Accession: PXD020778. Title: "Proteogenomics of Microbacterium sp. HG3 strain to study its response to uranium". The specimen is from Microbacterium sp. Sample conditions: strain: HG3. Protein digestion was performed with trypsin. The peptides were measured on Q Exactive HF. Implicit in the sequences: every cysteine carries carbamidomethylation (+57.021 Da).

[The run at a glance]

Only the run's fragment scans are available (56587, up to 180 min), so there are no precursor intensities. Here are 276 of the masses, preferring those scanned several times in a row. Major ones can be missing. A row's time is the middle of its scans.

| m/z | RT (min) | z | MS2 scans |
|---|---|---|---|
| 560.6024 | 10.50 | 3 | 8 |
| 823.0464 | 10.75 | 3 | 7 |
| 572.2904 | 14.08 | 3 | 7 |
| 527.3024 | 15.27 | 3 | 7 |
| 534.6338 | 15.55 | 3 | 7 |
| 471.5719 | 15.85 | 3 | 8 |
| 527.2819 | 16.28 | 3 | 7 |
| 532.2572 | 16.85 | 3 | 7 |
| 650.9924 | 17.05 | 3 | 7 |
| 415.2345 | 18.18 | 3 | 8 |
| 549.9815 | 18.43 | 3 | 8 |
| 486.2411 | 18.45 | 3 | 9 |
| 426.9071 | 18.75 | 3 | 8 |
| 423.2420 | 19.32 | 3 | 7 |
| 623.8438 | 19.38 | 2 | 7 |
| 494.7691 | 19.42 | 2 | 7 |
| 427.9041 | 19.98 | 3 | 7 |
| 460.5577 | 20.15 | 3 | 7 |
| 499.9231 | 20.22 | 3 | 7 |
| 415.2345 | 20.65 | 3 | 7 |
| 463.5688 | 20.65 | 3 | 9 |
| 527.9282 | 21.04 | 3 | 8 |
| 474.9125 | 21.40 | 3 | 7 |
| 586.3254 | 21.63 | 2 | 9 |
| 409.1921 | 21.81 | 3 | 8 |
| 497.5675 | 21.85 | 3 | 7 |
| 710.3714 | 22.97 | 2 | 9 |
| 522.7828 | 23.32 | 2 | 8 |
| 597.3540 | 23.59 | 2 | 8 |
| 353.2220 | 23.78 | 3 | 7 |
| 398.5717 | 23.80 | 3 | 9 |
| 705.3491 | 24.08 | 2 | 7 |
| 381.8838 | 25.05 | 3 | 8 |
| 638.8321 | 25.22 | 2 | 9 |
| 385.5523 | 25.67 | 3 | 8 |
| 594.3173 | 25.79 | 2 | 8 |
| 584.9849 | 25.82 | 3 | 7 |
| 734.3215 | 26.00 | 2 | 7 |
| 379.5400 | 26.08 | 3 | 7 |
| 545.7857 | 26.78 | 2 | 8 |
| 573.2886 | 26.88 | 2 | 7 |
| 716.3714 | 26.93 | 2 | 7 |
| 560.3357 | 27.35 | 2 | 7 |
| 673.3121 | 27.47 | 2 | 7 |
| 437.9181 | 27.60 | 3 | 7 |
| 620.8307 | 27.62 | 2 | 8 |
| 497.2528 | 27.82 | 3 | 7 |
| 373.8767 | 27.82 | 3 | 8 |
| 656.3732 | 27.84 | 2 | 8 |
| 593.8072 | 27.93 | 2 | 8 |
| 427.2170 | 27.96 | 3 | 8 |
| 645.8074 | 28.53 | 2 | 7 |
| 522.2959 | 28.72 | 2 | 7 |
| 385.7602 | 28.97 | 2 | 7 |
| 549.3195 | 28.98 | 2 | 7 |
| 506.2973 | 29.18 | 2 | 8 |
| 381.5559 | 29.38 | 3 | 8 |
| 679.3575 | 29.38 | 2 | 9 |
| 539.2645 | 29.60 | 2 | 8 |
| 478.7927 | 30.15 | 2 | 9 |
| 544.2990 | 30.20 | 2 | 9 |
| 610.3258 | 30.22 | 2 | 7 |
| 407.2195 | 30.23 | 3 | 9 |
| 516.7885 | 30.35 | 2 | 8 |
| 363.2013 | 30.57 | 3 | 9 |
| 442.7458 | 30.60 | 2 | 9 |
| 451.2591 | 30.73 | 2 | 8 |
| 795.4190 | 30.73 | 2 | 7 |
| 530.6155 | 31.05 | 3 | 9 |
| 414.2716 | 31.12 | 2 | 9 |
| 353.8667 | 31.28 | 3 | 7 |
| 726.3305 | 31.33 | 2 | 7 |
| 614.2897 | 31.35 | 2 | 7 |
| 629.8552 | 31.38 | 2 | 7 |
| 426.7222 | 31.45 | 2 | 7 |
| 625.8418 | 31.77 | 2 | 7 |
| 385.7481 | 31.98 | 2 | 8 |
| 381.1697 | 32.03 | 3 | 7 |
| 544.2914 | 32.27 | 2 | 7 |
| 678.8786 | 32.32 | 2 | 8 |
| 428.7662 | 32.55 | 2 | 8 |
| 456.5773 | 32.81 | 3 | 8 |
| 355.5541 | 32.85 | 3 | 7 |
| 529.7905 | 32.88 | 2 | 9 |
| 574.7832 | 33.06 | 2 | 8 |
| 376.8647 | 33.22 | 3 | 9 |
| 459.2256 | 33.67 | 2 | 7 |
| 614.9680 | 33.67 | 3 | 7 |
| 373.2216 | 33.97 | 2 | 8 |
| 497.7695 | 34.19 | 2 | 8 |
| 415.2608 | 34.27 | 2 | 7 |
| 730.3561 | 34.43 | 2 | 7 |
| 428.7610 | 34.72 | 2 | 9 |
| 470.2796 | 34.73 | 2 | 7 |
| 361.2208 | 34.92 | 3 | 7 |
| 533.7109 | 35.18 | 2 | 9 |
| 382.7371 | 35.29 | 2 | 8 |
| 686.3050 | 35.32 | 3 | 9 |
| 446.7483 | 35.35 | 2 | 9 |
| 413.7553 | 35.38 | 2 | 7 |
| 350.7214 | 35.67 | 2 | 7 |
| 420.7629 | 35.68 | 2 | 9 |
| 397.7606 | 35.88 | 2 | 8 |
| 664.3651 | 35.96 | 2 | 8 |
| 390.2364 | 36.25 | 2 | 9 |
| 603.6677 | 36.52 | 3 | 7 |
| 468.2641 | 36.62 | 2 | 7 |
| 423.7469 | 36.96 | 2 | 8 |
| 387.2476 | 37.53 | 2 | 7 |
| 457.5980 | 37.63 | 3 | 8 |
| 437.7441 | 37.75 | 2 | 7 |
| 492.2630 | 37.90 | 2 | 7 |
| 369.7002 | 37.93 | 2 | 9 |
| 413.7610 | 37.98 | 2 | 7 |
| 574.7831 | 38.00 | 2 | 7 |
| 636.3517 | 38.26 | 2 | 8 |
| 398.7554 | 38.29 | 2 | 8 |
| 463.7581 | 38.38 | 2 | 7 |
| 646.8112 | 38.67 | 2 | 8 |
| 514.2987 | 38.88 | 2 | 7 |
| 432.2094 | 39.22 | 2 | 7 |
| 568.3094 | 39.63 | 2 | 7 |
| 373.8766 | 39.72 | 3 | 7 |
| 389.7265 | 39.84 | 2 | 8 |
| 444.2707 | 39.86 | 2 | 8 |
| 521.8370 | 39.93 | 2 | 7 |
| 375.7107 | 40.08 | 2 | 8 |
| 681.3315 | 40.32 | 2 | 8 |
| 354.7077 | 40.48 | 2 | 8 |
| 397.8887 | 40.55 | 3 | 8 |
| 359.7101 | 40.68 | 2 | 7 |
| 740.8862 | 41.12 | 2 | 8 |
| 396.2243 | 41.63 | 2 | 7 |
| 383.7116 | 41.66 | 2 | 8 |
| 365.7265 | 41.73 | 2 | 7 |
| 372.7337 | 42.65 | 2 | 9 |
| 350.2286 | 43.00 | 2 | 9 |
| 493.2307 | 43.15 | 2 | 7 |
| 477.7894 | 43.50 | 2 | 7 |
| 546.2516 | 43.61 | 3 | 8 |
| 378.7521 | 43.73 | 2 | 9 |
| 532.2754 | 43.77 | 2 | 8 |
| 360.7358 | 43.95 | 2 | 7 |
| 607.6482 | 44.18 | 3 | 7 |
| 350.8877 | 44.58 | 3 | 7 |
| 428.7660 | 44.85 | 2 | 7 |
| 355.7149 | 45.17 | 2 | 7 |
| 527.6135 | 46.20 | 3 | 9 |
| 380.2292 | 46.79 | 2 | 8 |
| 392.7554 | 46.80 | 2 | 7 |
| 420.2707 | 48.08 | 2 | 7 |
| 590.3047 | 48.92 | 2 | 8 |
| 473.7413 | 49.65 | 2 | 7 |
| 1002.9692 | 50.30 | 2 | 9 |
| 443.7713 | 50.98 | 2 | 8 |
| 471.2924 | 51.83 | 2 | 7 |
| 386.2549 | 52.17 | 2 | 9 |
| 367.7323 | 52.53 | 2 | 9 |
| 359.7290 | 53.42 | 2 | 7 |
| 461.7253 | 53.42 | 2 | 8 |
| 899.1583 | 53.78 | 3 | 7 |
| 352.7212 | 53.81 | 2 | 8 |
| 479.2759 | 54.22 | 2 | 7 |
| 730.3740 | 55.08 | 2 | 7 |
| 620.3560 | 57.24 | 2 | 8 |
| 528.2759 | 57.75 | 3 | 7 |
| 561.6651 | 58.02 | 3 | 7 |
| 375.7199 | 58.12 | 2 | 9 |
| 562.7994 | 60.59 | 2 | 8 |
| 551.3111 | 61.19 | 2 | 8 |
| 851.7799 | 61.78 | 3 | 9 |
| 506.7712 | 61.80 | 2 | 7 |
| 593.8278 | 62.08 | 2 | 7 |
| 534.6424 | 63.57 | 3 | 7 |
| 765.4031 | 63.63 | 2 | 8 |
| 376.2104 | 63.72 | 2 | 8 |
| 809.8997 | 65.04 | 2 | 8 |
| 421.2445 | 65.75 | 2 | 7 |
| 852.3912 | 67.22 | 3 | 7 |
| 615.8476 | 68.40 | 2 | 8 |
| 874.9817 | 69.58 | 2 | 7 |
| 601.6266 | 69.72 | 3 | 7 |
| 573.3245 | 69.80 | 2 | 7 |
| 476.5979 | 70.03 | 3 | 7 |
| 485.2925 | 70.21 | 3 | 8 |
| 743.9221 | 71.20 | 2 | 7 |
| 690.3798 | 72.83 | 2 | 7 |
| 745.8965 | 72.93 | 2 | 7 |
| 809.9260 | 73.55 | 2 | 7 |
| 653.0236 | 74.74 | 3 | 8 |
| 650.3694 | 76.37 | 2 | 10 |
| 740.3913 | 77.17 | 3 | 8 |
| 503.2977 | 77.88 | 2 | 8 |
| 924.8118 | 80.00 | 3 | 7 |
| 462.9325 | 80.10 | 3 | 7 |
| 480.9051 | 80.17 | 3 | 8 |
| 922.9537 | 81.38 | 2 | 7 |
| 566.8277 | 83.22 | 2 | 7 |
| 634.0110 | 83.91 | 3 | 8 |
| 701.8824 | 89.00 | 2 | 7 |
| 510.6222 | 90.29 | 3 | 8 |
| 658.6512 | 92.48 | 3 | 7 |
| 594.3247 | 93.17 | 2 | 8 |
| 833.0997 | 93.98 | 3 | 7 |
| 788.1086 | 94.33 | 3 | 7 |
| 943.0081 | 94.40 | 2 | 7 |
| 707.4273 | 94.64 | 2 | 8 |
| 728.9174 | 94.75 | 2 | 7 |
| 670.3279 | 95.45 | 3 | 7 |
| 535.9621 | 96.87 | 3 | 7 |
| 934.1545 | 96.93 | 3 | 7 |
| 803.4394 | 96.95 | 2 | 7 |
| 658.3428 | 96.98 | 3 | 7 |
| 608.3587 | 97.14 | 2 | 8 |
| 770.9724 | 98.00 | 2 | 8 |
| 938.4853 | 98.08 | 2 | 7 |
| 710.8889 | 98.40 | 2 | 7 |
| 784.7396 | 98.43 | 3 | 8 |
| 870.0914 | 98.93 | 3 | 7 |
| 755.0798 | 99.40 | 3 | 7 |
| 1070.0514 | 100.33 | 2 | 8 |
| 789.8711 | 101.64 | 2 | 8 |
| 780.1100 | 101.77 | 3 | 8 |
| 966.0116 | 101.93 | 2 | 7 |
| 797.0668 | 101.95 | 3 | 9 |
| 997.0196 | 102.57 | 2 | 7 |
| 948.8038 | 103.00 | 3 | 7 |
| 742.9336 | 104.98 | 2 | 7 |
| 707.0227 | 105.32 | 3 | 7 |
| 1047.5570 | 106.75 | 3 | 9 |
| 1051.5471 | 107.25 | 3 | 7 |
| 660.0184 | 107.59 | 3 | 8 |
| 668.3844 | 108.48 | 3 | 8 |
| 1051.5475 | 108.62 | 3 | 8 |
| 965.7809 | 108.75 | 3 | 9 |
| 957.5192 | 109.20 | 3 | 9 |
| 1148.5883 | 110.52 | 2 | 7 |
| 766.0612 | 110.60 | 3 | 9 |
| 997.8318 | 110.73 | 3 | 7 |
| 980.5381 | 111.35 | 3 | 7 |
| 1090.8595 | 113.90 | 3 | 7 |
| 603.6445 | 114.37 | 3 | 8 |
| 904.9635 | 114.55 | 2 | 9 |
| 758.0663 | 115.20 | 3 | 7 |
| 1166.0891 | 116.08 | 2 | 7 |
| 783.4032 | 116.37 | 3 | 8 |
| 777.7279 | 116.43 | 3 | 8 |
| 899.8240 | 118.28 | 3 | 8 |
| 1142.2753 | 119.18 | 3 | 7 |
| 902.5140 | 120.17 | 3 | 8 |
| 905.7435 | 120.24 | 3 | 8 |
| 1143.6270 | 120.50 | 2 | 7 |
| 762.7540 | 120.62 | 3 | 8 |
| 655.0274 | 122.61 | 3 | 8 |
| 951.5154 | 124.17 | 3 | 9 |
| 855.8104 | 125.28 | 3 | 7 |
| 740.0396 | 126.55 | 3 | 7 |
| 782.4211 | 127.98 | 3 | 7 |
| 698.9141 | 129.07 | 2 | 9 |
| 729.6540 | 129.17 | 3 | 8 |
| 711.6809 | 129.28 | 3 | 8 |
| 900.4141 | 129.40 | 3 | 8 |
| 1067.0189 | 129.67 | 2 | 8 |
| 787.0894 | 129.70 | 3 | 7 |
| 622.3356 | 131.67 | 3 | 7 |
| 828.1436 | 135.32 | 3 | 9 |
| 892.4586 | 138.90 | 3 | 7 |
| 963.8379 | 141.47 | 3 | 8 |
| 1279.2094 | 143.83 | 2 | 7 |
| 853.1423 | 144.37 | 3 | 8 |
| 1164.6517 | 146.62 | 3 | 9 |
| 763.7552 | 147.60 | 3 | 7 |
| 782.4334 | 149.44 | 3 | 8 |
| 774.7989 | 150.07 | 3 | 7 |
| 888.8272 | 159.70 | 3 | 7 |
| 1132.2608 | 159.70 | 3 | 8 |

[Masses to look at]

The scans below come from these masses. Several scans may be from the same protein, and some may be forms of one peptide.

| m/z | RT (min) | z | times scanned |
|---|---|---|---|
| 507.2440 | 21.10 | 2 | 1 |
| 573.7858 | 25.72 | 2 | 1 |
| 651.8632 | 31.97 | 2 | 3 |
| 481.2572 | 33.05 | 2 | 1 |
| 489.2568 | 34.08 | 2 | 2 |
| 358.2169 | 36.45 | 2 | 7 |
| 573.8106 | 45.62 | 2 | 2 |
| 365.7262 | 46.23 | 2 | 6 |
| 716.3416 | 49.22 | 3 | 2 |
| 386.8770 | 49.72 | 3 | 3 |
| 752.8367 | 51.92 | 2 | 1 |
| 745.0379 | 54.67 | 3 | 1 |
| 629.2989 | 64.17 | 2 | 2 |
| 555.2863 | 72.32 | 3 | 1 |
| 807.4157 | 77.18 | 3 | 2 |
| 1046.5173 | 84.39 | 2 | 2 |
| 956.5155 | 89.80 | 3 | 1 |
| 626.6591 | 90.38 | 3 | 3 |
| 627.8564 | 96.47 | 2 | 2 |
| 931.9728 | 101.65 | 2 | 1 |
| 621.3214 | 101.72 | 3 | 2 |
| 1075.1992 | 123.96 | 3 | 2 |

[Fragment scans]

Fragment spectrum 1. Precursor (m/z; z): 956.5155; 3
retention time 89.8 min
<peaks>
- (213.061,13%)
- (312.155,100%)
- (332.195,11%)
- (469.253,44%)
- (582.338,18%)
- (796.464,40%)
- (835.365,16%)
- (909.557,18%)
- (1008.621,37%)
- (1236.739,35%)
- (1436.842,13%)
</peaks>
Assigned peaks:
312.155,internal-PVD
332.195,y4
469.253,y5
582.338,y6
796.464,y8
909.557,y9
1008.621,y10
1236.739,y12
1436.842,y14
Suggested sequence: GIPVDPHSSDPNKSTVEVVLTILHAGGK
Est. probability: 90%
Protein: DNA gyrase subunit B (gyrB, A0AAJ5VBE1, Microbacterium maritypicum)

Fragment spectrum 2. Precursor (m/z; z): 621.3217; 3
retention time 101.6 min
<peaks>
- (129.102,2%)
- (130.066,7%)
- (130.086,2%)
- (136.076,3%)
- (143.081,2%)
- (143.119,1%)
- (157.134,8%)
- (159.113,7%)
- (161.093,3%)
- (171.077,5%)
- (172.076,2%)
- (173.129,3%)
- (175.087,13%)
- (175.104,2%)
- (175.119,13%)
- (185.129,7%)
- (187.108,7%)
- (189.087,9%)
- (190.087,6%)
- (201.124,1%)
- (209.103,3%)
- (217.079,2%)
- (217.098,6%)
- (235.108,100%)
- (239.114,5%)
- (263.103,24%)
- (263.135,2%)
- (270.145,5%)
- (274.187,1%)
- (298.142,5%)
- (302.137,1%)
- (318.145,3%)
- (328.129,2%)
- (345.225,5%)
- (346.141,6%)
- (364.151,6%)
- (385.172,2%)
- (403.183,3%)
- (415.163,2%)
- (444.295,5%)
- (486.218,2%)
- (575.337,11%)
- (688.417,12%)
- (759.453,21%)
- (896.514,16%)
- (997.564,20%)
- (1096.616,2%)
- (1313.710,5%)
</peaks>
Assigned peaks:
157.134,internal-AL-CO
159.113,internal-SV-CO
161.093,internal-TS-CO
171.077,internal-TS-H2O
173.129,internal-TV-CO
175.119,y1
185.129,internal-AL
187.108,internal-SV
189.087,internal-TS
201.124,internal-TV
209.103,internal-HA
235.108,a2
239.114,internal-TH
263.103,b2
274.187,y2
302.137,internal-SVD
345.225,y3
346.141,b3-H2O
364.151,b3
403.183,internal-TSVD
444.295,y4
575.337,y5
688.417,y6
759.453,y7
896.514,y8
997.564,y9
Suggested sequence: DFTSVDTVTHALMVAVR
Est. probability: 99%

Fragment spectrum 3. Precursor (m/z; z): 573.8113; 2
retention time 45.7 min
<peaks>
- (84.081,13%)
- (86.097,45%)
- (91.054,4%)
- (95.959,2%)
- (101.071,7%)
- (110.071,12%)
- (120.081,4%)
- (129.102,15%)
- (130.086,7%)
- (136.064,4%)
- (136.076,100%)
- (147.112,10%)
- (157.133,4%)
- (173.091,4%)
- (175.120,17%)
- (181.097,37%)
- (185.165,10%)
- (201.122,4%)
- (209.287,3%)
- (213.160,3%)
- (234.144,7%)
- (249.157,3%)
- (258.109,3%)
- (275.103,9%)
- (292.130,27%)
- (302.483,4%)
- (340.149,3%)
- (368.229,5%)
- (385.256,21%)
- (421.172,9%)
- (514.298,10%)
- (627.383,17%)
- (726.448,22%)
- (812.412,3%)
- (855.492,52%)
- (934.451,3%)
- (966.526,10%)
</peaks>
Assigned peaks:
86.097,imm(L/I)
101.071,imm(Q)
136.076,imm(Y)
175.120,y1
185.165,internal-VI-CO
213.160,internal-VI
258.109,internal-QE
275.103,b2-NH3
292.130,b2
368.229,y3-NH3
385.256,y3
421.172,b3
514.298,y4
627.383,y5
726.448,y6
855.492,y7
966.526,y8-NH3
Suggested sequence: YQEVIEPLR
Est. probability: 99%
Protein: UPF0182 protein F6W70_05645 (F6W70_05645, A0AAD3ZZE3, Microbacterium maritypicum)

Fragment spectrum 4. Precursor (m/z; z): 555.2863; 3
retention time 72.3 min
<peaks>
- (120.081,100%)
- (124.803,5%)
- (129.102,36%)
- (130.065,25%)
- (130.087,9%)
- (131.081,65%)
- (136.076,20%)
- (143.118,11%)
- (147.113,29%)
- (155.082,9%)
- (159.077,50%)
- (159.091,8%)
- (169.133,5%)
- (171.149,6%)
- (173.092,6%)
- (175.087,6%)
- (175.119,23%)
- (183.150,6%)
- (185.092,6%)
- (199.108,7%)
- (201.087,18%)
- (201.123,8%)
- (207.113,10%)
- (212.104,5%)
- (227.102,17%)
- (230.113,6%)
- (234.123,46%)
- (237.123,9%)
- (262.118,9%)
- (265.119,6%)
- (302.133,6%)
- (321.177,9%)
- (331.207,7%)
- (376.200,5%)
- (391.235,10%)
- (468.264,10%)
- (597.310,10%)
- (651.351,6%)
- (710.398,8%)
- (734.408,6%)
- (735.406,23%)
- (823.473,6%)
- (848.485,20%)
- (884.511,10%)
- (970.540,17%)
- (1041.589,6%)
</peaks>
Assigned peaks:
120.081,imm(F)
131.081,a2
136.076,imm(Y)
159.077,b2
173.092,internal-AE-CO
175.119,y1
201.087,internal-AE
212.104,b3-H2O
230.113,b3
237.123,internal-TY-CO
265.119,internal-TY
302.133,internal-AET
331.207,y3
468.264,y4
597.310,y5
710.398,y6
823.473,y7
970.540,y8
1041.589,y9
Suggested sequence: SAAETYAFLLEHGVR
Est. probability: 99%

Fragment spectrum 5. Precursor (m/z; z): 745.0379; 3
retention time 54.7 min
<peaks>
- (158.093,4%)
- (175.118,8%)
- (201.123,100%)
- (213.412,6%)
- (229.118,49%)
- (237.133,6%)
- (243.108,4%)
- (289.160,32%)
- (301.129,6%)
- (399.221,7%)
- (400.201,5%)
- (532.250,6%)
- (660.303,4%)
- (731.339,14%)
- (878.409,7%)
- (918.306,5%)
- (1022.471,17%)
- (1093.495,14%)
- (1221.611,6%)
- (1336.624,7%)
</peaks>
Assigned peaks:
158.093,y1-NH3
175.118,y1
201.123,a2
229.118,b2
237.133,internal-HV
289.160,y2
301.129,internal-YH
399.221,b4
532.250,y4
660.303,y5
731.339,y6
878.409,y7
1022.471,y9
1093.495,y10
1336.624,y12
Suggested sequence: DILGVYHVDKAGSFAQQDNR
Est. probability: 99%
Protein: UPF0182 protein F6W70_05645 (F6W70_05645, A0AAD3ZZE3, Microbacterium maritypicum)

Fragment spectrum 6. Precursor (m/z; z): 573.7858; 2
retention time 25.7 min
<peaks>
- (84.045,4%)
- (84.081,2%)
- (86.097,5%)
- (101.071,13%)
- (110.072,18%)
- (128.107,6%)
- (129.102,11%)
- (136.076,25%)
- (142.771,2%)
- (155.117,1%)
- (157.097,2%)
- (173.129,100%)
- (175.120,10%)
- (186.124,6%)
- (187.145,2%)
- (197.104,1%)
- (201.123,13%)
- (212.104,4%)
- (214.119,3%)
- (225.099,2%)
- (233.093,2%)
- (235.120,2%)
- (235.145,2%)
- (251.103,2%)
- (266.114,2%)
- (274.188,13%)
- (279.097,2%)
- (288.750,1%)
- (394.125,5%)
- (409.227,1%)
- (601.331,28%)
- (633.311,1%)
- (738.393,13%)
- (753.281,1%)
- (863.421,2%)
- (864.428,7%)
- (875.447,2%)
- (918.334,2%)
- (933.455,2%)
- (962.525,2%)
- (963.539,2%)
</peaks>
Assigned peaks:
84.045,imm(Q-NH3)
101.071,imm(Q)
175.120,y1
186.124,a2
214.119,b2
633.311,y5
933.455,y8
Suggested sequence: NVATQWSNAR
Est. probability: 30%
Not ruled out: something else 70%

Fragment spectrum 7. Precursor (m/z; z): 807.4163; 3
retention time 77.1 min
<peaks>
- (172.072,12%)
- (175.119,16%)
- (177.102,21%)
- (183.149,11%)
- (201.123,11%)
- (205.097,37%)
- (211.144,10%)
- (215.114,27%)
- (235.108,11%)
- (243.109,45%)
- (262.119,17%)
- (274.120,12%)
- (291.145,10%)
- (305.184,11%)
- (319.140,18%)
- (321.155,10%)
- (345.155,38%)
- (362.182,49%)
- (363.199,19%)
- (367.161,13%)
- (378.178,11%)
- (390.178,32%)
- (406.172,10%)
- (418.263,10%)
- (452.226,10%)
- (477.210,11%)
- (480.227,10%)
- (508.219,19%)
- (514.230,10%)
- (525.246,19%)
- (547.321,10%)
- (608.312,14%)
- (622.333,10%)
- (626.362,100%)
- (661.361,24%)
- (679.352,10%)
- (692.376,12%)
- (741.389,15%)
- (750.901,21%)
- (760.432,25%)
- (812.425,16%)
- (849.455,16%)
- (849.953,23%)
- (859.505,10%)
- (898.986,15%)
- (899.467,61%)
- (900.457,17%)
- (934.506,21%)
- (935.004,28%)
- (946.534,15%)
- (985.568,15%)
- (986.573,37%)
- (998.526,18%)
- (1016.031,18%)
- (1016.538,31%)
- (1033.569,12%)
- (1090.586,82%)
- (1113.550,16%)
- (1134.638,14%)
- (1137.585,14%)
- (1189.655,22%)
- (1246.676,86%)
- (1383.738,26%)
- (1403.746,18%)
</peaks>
Assigned peaks:
172.072,internal-GGG
175.119,y1
177.102,a2
201.123,internal-LS
205.097,b2
235.108,internal-AY
243.109,internal-GGGA
262.119,b3
291.145,a4
319.140,b4
362.182,a5
363.199,y3
390.178,b5
547.321,y5
661.361,y6
692.376,y14²⁺
760.432,y7
849.455,y18²⁺
849.953,y18²⁺+i
859.505,y8
898.986,y19²⁺
934.506,y20²⁺
935.004,y20²⁺+i
946.534,y9
1016.031,y21²⁺
1016.538,y10-NH3
1033.569,y10
1090.586,y11
1189.655,y12
1246.676,y13
1383.738,y14
Suggested sequence: FGGGAYAVSGGLHGVGSSVVNALSTR
Est. probability: 99%
Protein: DNA gyrase subunit B (gyrB, A0AAJ5VBE1, Microbacterium maritypicum)

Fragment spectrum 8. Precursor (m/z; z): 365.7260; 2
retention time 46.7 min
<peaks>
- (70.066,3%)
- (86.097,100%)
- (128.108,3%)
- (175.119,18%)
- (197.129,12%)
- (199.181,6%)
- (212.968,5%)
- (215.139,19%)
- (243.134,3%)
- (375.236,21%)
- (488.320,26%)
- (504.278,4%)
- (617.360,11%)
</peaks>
Assigned peaks:
86.097,imm(L/I)
197.129,b2-H2O
215.139,b2
617.360,y6
Suggested sequence: LTAAVQK
Est. probability: 90%
Protein: UPF0182 protein F6W70_05645 (F6W70_05645, A0AAD3ZZE3, Microbacterium maritypicum)

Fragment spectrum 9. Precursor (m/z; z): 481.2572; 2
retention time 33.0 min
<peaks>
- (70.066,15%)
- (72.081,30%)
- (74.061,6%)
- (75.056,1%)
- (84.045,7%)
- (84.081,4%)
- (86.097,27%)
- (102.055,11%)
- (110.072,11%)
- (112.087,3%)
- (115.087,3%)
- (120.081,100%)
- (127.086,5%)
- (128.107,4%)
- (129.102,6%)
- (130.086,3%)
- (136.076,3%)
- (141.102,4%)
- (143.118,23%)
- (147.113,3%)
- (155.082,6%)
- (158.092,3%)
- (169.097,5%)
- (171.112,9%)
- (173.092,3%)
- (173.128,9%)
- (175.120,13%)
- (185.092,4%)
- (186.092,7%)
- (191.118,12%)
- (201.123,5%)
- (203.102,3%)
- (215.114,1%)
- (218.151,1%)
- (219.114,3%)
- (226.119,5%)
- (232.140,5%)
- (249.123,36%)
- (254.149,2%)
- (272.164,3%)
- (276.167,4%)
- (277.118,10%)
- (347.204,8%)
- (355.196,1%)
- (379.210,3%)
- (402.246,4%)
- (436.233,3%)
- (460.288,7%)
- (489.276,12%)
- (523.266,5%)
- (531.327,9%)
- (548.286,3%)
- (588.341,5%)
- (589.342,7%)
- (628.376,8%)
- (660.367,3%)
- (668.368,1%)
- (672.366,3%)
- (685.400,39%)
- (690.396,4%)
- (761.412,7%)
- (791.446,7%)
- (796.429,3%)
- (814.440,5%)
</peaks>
Assigned peaks:
70.066,imm(P)
74.061,imm(T)
84.045,imm(E-H2O)
86.097,imm(L/I)
102.055,imm(E)
112.087,imm(R-NH3)
120.081,imm(F)
127.086,internal-GP-CO
141.102,internal-PA-CO
155.082,internal-GP
158.092,y1-NH3
169.097,internal-PA
173.092,internal-AT
175.120,y1
226.119,internal-GPA
249.123,a2
276.167,y2
277.118,b2
347.204,y3
460.288,y4
531.327,y5
628.376,y6
668.368,y7-NH3
685.400,y7
796.429,y8-H2O
814.440,y8
Suggested sequence: FEGPALATR
Est. probability: 99%

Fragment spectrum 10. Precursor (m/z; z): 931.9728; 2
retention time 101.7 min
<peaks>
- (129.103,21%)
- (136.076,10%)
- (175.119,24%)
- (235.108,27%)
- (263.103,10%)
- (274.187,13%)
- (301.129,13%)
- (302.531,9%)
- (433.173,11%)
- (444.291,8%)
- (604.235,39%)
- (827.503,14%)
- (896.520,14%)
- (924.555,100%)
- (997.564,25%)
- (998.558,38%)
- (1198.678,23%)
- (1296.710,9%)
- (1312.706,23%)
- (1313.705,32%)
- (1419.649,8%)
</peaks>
Assigned peaks:
175.119,y1
235.108,a2
263.103,b2
274.187,y2
433.173,b4-H2O
444.291,y4
896.520,y8
997.564,y9
1312.706,y12
1313.705,y12+i
Suggested sequence: DFTSVDTVTHALMVAVR via the M+1 peak
Est. probability: 90%

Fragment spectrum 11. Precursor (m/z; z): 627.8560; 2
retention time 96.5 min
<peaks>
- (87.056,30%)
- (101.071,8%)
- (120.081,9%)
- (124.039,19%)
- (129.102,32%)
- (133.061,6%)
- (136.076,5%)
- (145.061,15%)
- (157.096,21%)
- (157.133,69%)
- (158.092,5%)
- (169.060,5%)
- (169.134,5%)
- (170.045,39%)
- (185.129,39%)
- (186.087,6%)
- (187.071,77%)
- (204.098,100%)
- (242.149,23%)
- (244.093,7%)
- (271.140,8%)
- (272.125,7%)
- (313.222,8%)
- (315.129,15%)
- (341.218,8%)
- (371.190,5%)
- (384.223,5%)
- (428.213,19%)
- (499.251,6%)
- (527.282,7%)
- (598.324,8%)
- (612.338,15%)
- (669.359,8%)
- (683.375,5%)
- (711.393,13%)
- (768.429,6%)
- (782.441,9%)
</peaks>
Assigned peaks:
87.056,imm(N)
101.071,imm(Q)
129.102,internal-GV-CO
157.096,internal-GV
157.133,a2
185.129,b2
186.087,y2-H2O
187.071,y2-NH3
204.098,y2
242.149,internal-QI
244.093,internal-DQ
271.140,internal-GVN
315.129,internal-ADQ
341.218,internal-QIV
371.190,b4
384.223,internal-LGVN
428.213,internal-IADQ
499.251,b5
527.282,y6-NH3
612.338,b6
782.441,b8
Suggested sequence: AIADQIVALGVNA
Est. probability: 99%

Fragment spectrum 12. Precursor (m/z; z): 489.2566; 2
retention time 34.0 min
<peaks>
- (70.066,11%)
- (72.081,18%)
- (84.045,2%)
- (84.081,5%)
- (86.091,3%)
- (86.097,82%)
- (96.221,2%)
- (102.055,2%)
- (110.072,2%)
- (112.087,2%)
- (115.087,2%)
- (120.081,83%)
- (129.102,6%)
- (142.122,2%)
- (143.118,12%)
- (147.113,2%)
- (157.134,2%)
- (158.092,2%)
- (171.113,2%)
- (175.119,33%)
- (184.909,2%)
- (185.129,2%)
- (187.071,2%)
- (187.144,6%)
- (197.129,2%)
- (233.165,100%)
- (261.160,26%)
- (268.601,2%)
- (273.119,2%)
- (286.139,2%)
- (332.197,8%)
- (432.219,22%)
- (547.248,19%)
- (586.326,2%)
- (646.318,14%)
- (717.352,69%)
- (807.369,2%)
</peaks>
Assigned peaks:
72.081,imm(V)
86.097,imm(L/I)
112.087,imm(R-NH3)
120.081,imm(F)
143.118,internal-AV-CO
157.134,internal-IA-CO
158.092,y1-NH3
171.113,internal-AV
175.119,y1
185.129,internal-IA
187.071,internal-DA
233.165,a2
261.160,b2
273.119,y2-NH3
286.139,internal-AVD
332.197,b3
432.219,y4
547.248,y5
646.318,y6
717.352,y7
Suggested sequence: FIAVDAADR
Est. probability: 99%

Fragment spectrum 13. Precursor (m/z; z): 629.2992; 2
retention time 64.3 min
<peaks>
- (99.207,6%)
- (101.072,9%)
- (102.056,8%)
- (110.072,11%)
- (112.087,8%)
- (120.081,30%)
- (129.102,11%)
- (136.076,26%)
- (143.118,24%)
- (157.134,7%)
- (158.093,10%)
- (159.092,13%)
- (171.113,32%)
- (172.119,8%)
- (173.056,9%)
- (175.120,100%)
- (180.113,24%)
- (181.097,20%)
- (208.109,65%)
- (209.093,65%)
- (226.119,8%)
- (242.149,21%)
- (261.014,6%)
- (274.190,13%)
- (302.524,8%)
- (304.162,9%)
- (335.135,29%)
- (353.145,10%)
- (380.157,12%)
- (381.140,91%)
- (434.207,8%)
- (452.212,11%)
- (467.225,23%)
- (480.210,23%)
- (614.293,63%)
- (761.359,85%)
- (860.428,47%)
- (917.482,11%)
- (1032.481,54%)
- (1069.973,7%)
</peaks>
Assigned peaks:
101.072,a1
102.056,imm(E)
112.087,imm(R-NH3)
120.081,imm(F)
136.076,imm(Y)
158.093,y1-NH3
173.056,internal-GD
175.120,y1
208.109,b2-H2O
209.093,b2-NH3
226.119,b2
304.162,y2
380.157,b4-H2O
381.140,b4-NH3
467.225,y3
480.210,b5-NH3
614.293,y4
761.359,y5
860.428,y6
1032.481,y8
Suggested sequence: QPGDVFFYER
Est. probability: 99%
Protein: DNA gyrase subunit B (gyrB, A0AAJ5VBE1, Microbacterium maritypicum)

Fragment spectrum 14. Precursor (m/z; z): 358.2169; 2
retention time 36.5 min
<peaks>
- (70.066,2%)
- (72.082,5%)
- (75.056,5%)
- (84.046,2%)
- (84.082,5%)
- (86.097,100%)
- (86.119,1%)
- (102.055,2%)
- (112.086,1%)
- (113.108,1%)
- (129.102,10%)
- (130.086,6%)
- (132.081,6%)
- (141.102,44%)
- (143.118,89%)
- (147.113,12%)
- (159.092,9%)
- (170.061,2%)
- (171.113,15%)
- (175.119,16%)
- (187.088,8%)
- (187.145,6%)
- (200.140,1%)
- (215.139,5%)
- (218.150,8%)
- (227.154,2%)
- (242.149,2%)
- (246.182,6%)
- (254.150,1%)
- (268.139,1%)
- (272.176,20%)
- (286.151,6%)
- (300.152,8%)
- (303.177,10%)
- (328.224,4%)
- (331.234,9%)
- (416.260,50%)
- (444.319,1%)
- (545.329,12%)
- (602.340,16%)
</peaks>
Assigned peaks: -
Suggested sequence: none found

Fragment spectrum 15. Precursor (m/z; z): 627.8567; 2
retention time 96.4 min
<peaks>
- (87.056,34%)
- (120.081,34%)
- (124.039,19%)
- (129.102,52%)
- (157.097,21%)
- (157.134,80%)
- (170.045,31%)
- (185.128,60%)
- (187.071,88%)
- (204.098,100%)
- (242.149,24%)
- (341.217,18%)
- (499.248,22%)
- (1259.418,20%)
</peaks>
The same precursor as scan 11 and at about the same time. The peaks in common include that scan's b2, b5 and y2.
Assigned peaks:
87.056,imm(N)
129.102,internal-GV-CO
157.097,internal-GV
157.134,a2
185.128,b2
187.071,y2-NH3
204.098,y2
242.149,internal-QI
341.217,internal-QIV
499.248,b5
Suggested sequence: AIADQIVALGVNA
Est. probability: 90%

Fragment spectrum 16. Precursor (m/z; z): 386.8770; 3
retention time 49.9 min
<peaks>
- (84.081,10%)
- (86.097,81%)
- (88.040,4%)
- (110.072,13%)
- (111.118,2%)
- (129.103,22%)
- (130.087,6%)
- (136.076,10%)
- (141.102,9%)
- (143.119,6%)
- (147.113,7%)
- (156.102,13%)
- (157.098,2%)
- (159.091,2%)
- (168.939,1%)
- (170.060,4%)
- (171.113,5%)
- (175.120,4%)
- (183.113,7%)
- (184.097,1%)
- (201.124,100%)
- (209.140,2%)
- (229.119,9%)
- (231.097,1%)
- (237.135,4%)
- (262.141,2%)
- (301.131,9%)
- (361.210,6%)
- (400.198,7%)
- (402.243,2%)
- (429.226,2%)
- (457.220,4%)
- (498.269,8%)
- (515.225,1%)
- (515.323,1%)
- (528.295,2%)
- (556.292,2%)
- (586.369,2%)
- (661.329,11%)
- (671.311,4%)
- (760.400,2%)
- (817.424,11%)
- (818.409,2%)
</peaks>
Assigned peaks:
84.081,imm(K-NH3)
86.097,imm(L/I)
88.040,a1
110.072,imm(H)
129.103,y1-H2O
130.087,y1-NH3
136.076,imm(Y)
143.119,internal-LG-CO
147.113,y1
157.098,internal-GV
171.113,internal-LG
201.124,a2
209.140,internal-HV-CO
229.119,b2
237.135,internal-HV
262.141,y2
301.131,internal-YH
361.210,y3
400.198,internal-VYH
457.220,internal-GVYH
498.269,y4
515.225,internal-YHVD
661.329,y5
760.400,y6
817.424,y7
Suggested sequence: DILGVYHVDK
Est. probability: 99%
Protein: UPF0182 protein F6W70_05645 (F6W70_05645, A0AAD3ZZE3, Microbacterium maritypicum)

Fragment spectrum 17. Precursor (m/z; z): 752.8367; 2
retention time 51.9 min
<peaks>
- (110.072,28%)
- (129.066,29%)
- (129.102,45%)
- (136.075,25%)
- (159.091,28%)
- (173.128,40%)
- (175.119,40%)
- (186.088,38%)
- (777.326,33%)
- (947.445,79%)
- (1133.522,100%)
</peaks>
Assigned peaks:
129.066,b2
159.091,imm(W)
175.119,y1
947.445,y9
1133.522,y10
Suggested sequence: GADGAWGLATEDEGR
Est. probability: 90%

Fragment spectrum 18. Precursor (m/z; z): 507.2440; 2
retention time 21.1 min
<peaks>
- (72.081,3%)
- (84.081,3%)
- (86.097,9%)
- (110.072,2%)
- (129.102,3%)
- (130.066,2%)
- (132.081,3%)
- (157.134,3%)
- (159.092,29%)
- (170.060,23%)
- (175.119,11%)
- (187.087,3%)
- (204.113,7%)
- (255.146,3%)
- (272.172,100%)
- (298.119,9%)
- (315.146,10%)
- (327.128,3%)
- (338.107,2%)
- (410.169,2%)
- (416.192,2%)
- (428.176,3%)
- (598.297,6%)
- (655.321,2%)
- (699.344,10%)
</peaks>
Assigned peaks:
159.092,imm(W)
175.119,y1
255.146,y2-NH3
272.172,y2
298.119,b2-NH3
315.146,b2
327.128,internal-PND
416.192,b3
428.176,internal-TPND
598.297,y5
699.344,y6
Suggested sequence: WQTPNDPR
Est. probability: 99%
Protein: UPF0182 protein F6W70_05645 (F6W70_05645, A0AAD3ZZE3, Microbacterium maritypicum)

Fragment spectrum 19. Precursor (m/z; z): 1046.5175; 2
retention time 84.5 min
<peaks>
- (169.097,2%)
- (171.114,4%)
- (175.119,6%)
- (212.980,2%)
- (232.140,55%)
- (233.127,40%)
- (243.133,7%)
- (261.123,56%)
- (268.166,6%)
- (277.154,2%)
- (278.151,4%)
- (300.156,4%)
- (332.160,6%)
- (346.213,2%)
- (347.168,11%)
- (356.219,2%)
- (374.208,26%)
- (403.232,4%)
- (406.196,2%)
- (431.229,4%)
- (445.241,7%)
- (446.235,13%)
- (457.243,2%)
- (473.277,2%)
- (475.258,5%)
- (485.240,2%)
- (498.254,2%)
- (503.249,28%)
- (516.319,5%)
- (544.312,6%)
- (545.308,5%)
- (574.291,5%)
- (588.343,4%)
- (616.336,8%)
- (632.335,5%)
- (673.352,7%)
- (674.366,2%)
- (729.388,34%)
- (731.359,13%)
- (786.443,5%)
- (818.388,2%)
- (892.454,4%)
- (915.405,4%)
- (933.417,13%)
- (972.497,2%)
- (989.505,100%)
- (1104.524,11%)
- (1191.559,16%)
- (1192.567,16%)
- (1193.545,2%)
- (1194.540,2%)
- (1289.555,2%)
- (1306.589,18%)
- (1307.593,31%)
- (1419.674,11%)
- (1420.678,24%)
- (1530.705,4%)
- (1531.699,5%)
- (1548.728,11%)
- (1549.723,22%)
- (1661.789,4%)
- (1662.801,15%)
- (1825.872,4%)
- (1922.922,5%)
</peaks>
Assigned peaks:
169.097,internal-AP
171.114,b2
175.119,y1
232.140,y2
233.127,internal-PY-CO
243.133,internal-LE
261.123,internal-PY
268.166,b3
277.154,internal-YL
332.160,internal-APY
347.168,y3
356.219,internal-LEL
374.208,internal-PYL
403.232,a4
406.196,internal-YLE
431.229,b4
445.241,internal-APYL
446.235,y4
498.254,internal-PSVVD
503.249,internal-PYLE
516.319,a5
544.312,b5
545.308,y5
616.336,internal-PYLEL
632.335,y6
673.352,b6
729.388,y7
731.359,internal-PYLELD
786.443,b7
892.454,y8
989.505,y9
1104.524,y10
1191.559,y11
1192.567,y11+i
1289.555,y12-NH3
1306.589,y12
1419.674,y13
1530.705,y14-H2O
1531.699,y14-NH3
1548.728,y14
1661.789,y15
Suggested sequence: VAPYLELDSDPYPSVVDGR
Est. probability: 99%
Protein: UPF0182 protein F6W70_05645 (F6W70_05645, A0AAD3ZZE3, Microbacterium maritypicum)

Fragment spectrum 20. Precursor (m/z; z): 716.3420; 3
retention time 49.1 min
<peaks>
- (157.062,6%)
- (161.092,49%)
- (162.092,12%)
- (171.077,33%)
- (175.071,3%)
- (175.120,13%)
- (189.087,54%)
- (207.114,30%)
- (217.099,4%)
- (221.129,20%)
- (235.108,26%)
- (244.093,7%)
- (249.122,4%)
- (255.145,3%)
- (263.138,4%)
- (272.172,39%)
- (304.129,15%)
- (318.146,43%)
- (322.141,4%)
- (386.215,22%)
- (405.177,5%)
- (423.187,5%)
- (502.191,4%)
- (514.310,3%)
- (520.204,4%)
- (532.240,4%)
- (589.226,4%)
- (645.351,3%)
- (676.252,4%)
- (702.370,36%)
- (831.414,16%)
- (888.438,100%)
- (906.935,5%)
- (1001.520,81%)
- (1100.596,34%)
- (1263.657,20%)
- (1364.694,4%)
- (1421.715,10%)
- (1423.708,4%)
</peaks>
Assigned peaks:
157.062,internal-SS-H2O
161.092,a2
171.077,b2-H2O
175.071,internal-SS
175.120,y1
189.087,b2
207.114,internal-FS-CO
217.099,internal-FS-H2O
221.129,internal-TF-CO
235.108,internal-FS
244.093,internal-GEG
249.122,internal-TF
255.145,y2-NH3
263.138,internal-YV
272.172,y2
304.129,internal-FSS-H2O
318.146,b3-H2O
322.141,internal-FSS
386.215,y3
405.177,b4-H2O
423.187,b4
514.310,y4
645.351,y5
702.370,y6
831.414,y7
888.438,y8
1001.520,y9
1100.596,y10
1263.657,y11
1364.694,y12
1421.715,y13
Suggested sequence: STFSSSEGTYVLGEGMKNPR
Est. probability: 99%

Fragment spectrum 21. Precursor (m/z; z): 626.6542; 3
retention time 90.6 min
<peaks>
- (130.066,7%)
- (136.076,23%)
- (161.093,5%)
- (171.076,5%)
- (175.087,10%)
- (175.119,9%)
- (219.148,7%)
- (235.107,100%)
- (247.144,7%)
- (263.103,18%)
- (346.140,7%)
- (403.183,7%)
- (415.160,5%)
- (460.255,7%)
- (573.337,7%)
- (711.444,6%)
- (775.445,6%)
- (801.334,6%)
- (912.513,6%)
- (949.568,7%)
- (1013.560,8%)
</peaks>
Compared with scan 2, the neutral mass is about 16.00 Da heavier. The peaks in common include that scan's b2 and y1. Moved by the same mass: that scan's y7 to 775.445, y8 to 912.513, y9 to 1013.560.
Assigned peaks:
175.119,y1
235.107,a2
263.103,b2
346.140,b3-H2O
403.183,internal-TSVD
775.445,y7
912.513,y8
1013.560,y9
Suggested sequence: DFTSVDTVTHALM[Oxidation]VAVR
Est. probability: 90%

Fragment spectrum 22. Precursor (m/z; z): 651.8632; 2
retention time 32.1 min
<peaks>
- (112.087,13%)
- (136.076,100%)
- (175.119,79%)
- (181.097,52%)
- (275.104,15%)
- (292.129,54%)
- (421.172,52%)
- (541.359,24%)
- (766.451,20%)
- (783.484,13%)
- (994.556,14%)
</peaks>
Relative to scan 3, the neutral mass is about 156.10 Da heavier. Recurring here: scan 3's b2, b3 and y1. Shifted by that mass: that scan's y3 to 541.359 (y4 here), y5 to 783.484 (y6 here).
Assigned peaks:
112.087,imm(R-NH3)
136.076,imm(Y)
175.119,y1
275.104,b2-NH3
292.129,b2
421.172,b3
541.359,y4
766.451,y6-NH3
783.484,y6
Suggested sequence: YQEVIEPLRR
Est. probability: 99%
Protein: UPF0182 protein F6W70_05645 (F6W70_05645, A0AAD3ZZE3, Microbacterium maritypicum)

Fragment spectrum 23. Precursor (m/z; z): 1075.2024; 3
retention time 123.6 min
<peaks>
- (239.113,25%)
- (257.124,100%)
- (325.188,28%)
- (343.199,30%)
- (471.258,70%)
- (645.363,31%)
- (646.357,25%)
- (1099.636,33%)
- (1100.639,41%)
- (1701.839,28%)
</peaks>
Assigned peaks:
325.188,b3-H2O
343.199,b3
471.258,b4
646.357,y5
Suggested sequence: TLQQITIEDAAAADEIFSVLM[Oxidation]GEDVESRR
Est. probability: 60%
Not ruled out: something else 40%
Protein: DNA gyrase subunit B (gyrB, A0AAJ5VBE1, Microbacterium maritypicum), if the peptide is right

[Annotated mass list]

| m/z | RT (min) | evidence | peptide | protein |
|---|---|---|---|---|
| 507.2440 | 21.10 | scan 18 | WQTPNDPR | UPF0182 protein F6W70_05645 (A0AAD3ZZE3) |
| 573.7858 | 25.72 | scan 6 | NVATQWSNAR (only a guess) | - |
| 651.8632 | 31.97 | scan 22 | YQEVIEPLRR | UPF0182 protein F6W70_05645 (A0AAD3ZZE3) |
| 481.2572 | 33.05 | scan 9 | FEGPALATR | - |
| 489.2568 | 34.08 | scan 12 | FIAVDAADR | - |
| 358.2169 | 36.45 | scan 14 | unknown | - |
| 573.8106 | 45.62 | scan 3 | YQEVIEPLR | UPF0182 protein F6W70_05645 (A0AAD3ZZE3) |
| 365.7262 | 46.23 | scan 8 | LTAAVQK | UPF0182 protein F6W70_05645 (A0AAD3ZZE3) |
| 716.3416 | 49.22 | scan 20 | STFSSSEGTYVLGEGMKNPR | - |
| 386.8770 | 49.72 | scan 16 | DILGVYHVDK | UPF0182 protein F6W70_05645 (A0AAD3ZZE3) |
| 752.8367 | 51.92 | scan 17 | GADGAWGLATEDEGR | - |
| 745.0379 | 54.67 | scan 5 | DILGVYHVDKAGSFAQQDNR | UPF0182 protein F6W70_05645 (A0AAD3ZZE3) |
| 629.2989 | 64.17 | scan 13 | QPGDVFFYER | gyrB |
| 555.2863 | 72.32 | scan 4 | SAAETYAFLLEHGVR | - |
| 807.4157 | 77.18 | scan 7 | FGGGAYAVSGGLHGVGSSVVNALSTR | gyrB |
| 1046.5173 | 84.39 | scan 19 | VAPYLELDSDPYPSVVDGR | UPF0182 protein F6W70_05645 (A0AAD3ZZE3) |
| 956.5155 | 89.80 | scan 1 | GIPVDPHSSDPNKSTVEVVLTILHAGGK | gyrB |
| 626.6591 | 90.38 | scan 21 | DFTSVDTVTHALM[Oxidation]VAVR | - |
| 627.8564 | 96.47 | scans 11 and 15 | AIADQIVALGVNA | - |
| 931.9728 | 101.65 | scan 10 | DFTSVDTVTHALMVAVR via the M+1 peak | - |
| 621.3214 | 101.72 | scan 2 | DFTSVDTVTHALMVAVR | - |
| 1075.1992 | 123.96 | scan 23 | TLQQITIEDAAAADEIFSVLM[Oxidation]GEDVESRR (uncertain) | gyrB, if the peptide is right |

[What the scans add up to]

- Scans 1, 7 and 13: 3 peptides of DNA gyrase subunit B (gyrB, A0AAJ5VBE1, Microbacterium maritypicum). These scans cover residues 105-158 and 256-265 of its 689 residues. Scan 23 may belong here too.
- Scans 3, 5, 8, 16, 18, 19 and 22: 7 peptides of UPF0182 protein F6W70_05645 (F6W70_05645, A0AAD3ZZE3, Microbacterium maritypicum). These scans cover residues 102-111, 563-581, 689-716 and 954-960 of its 970 residues.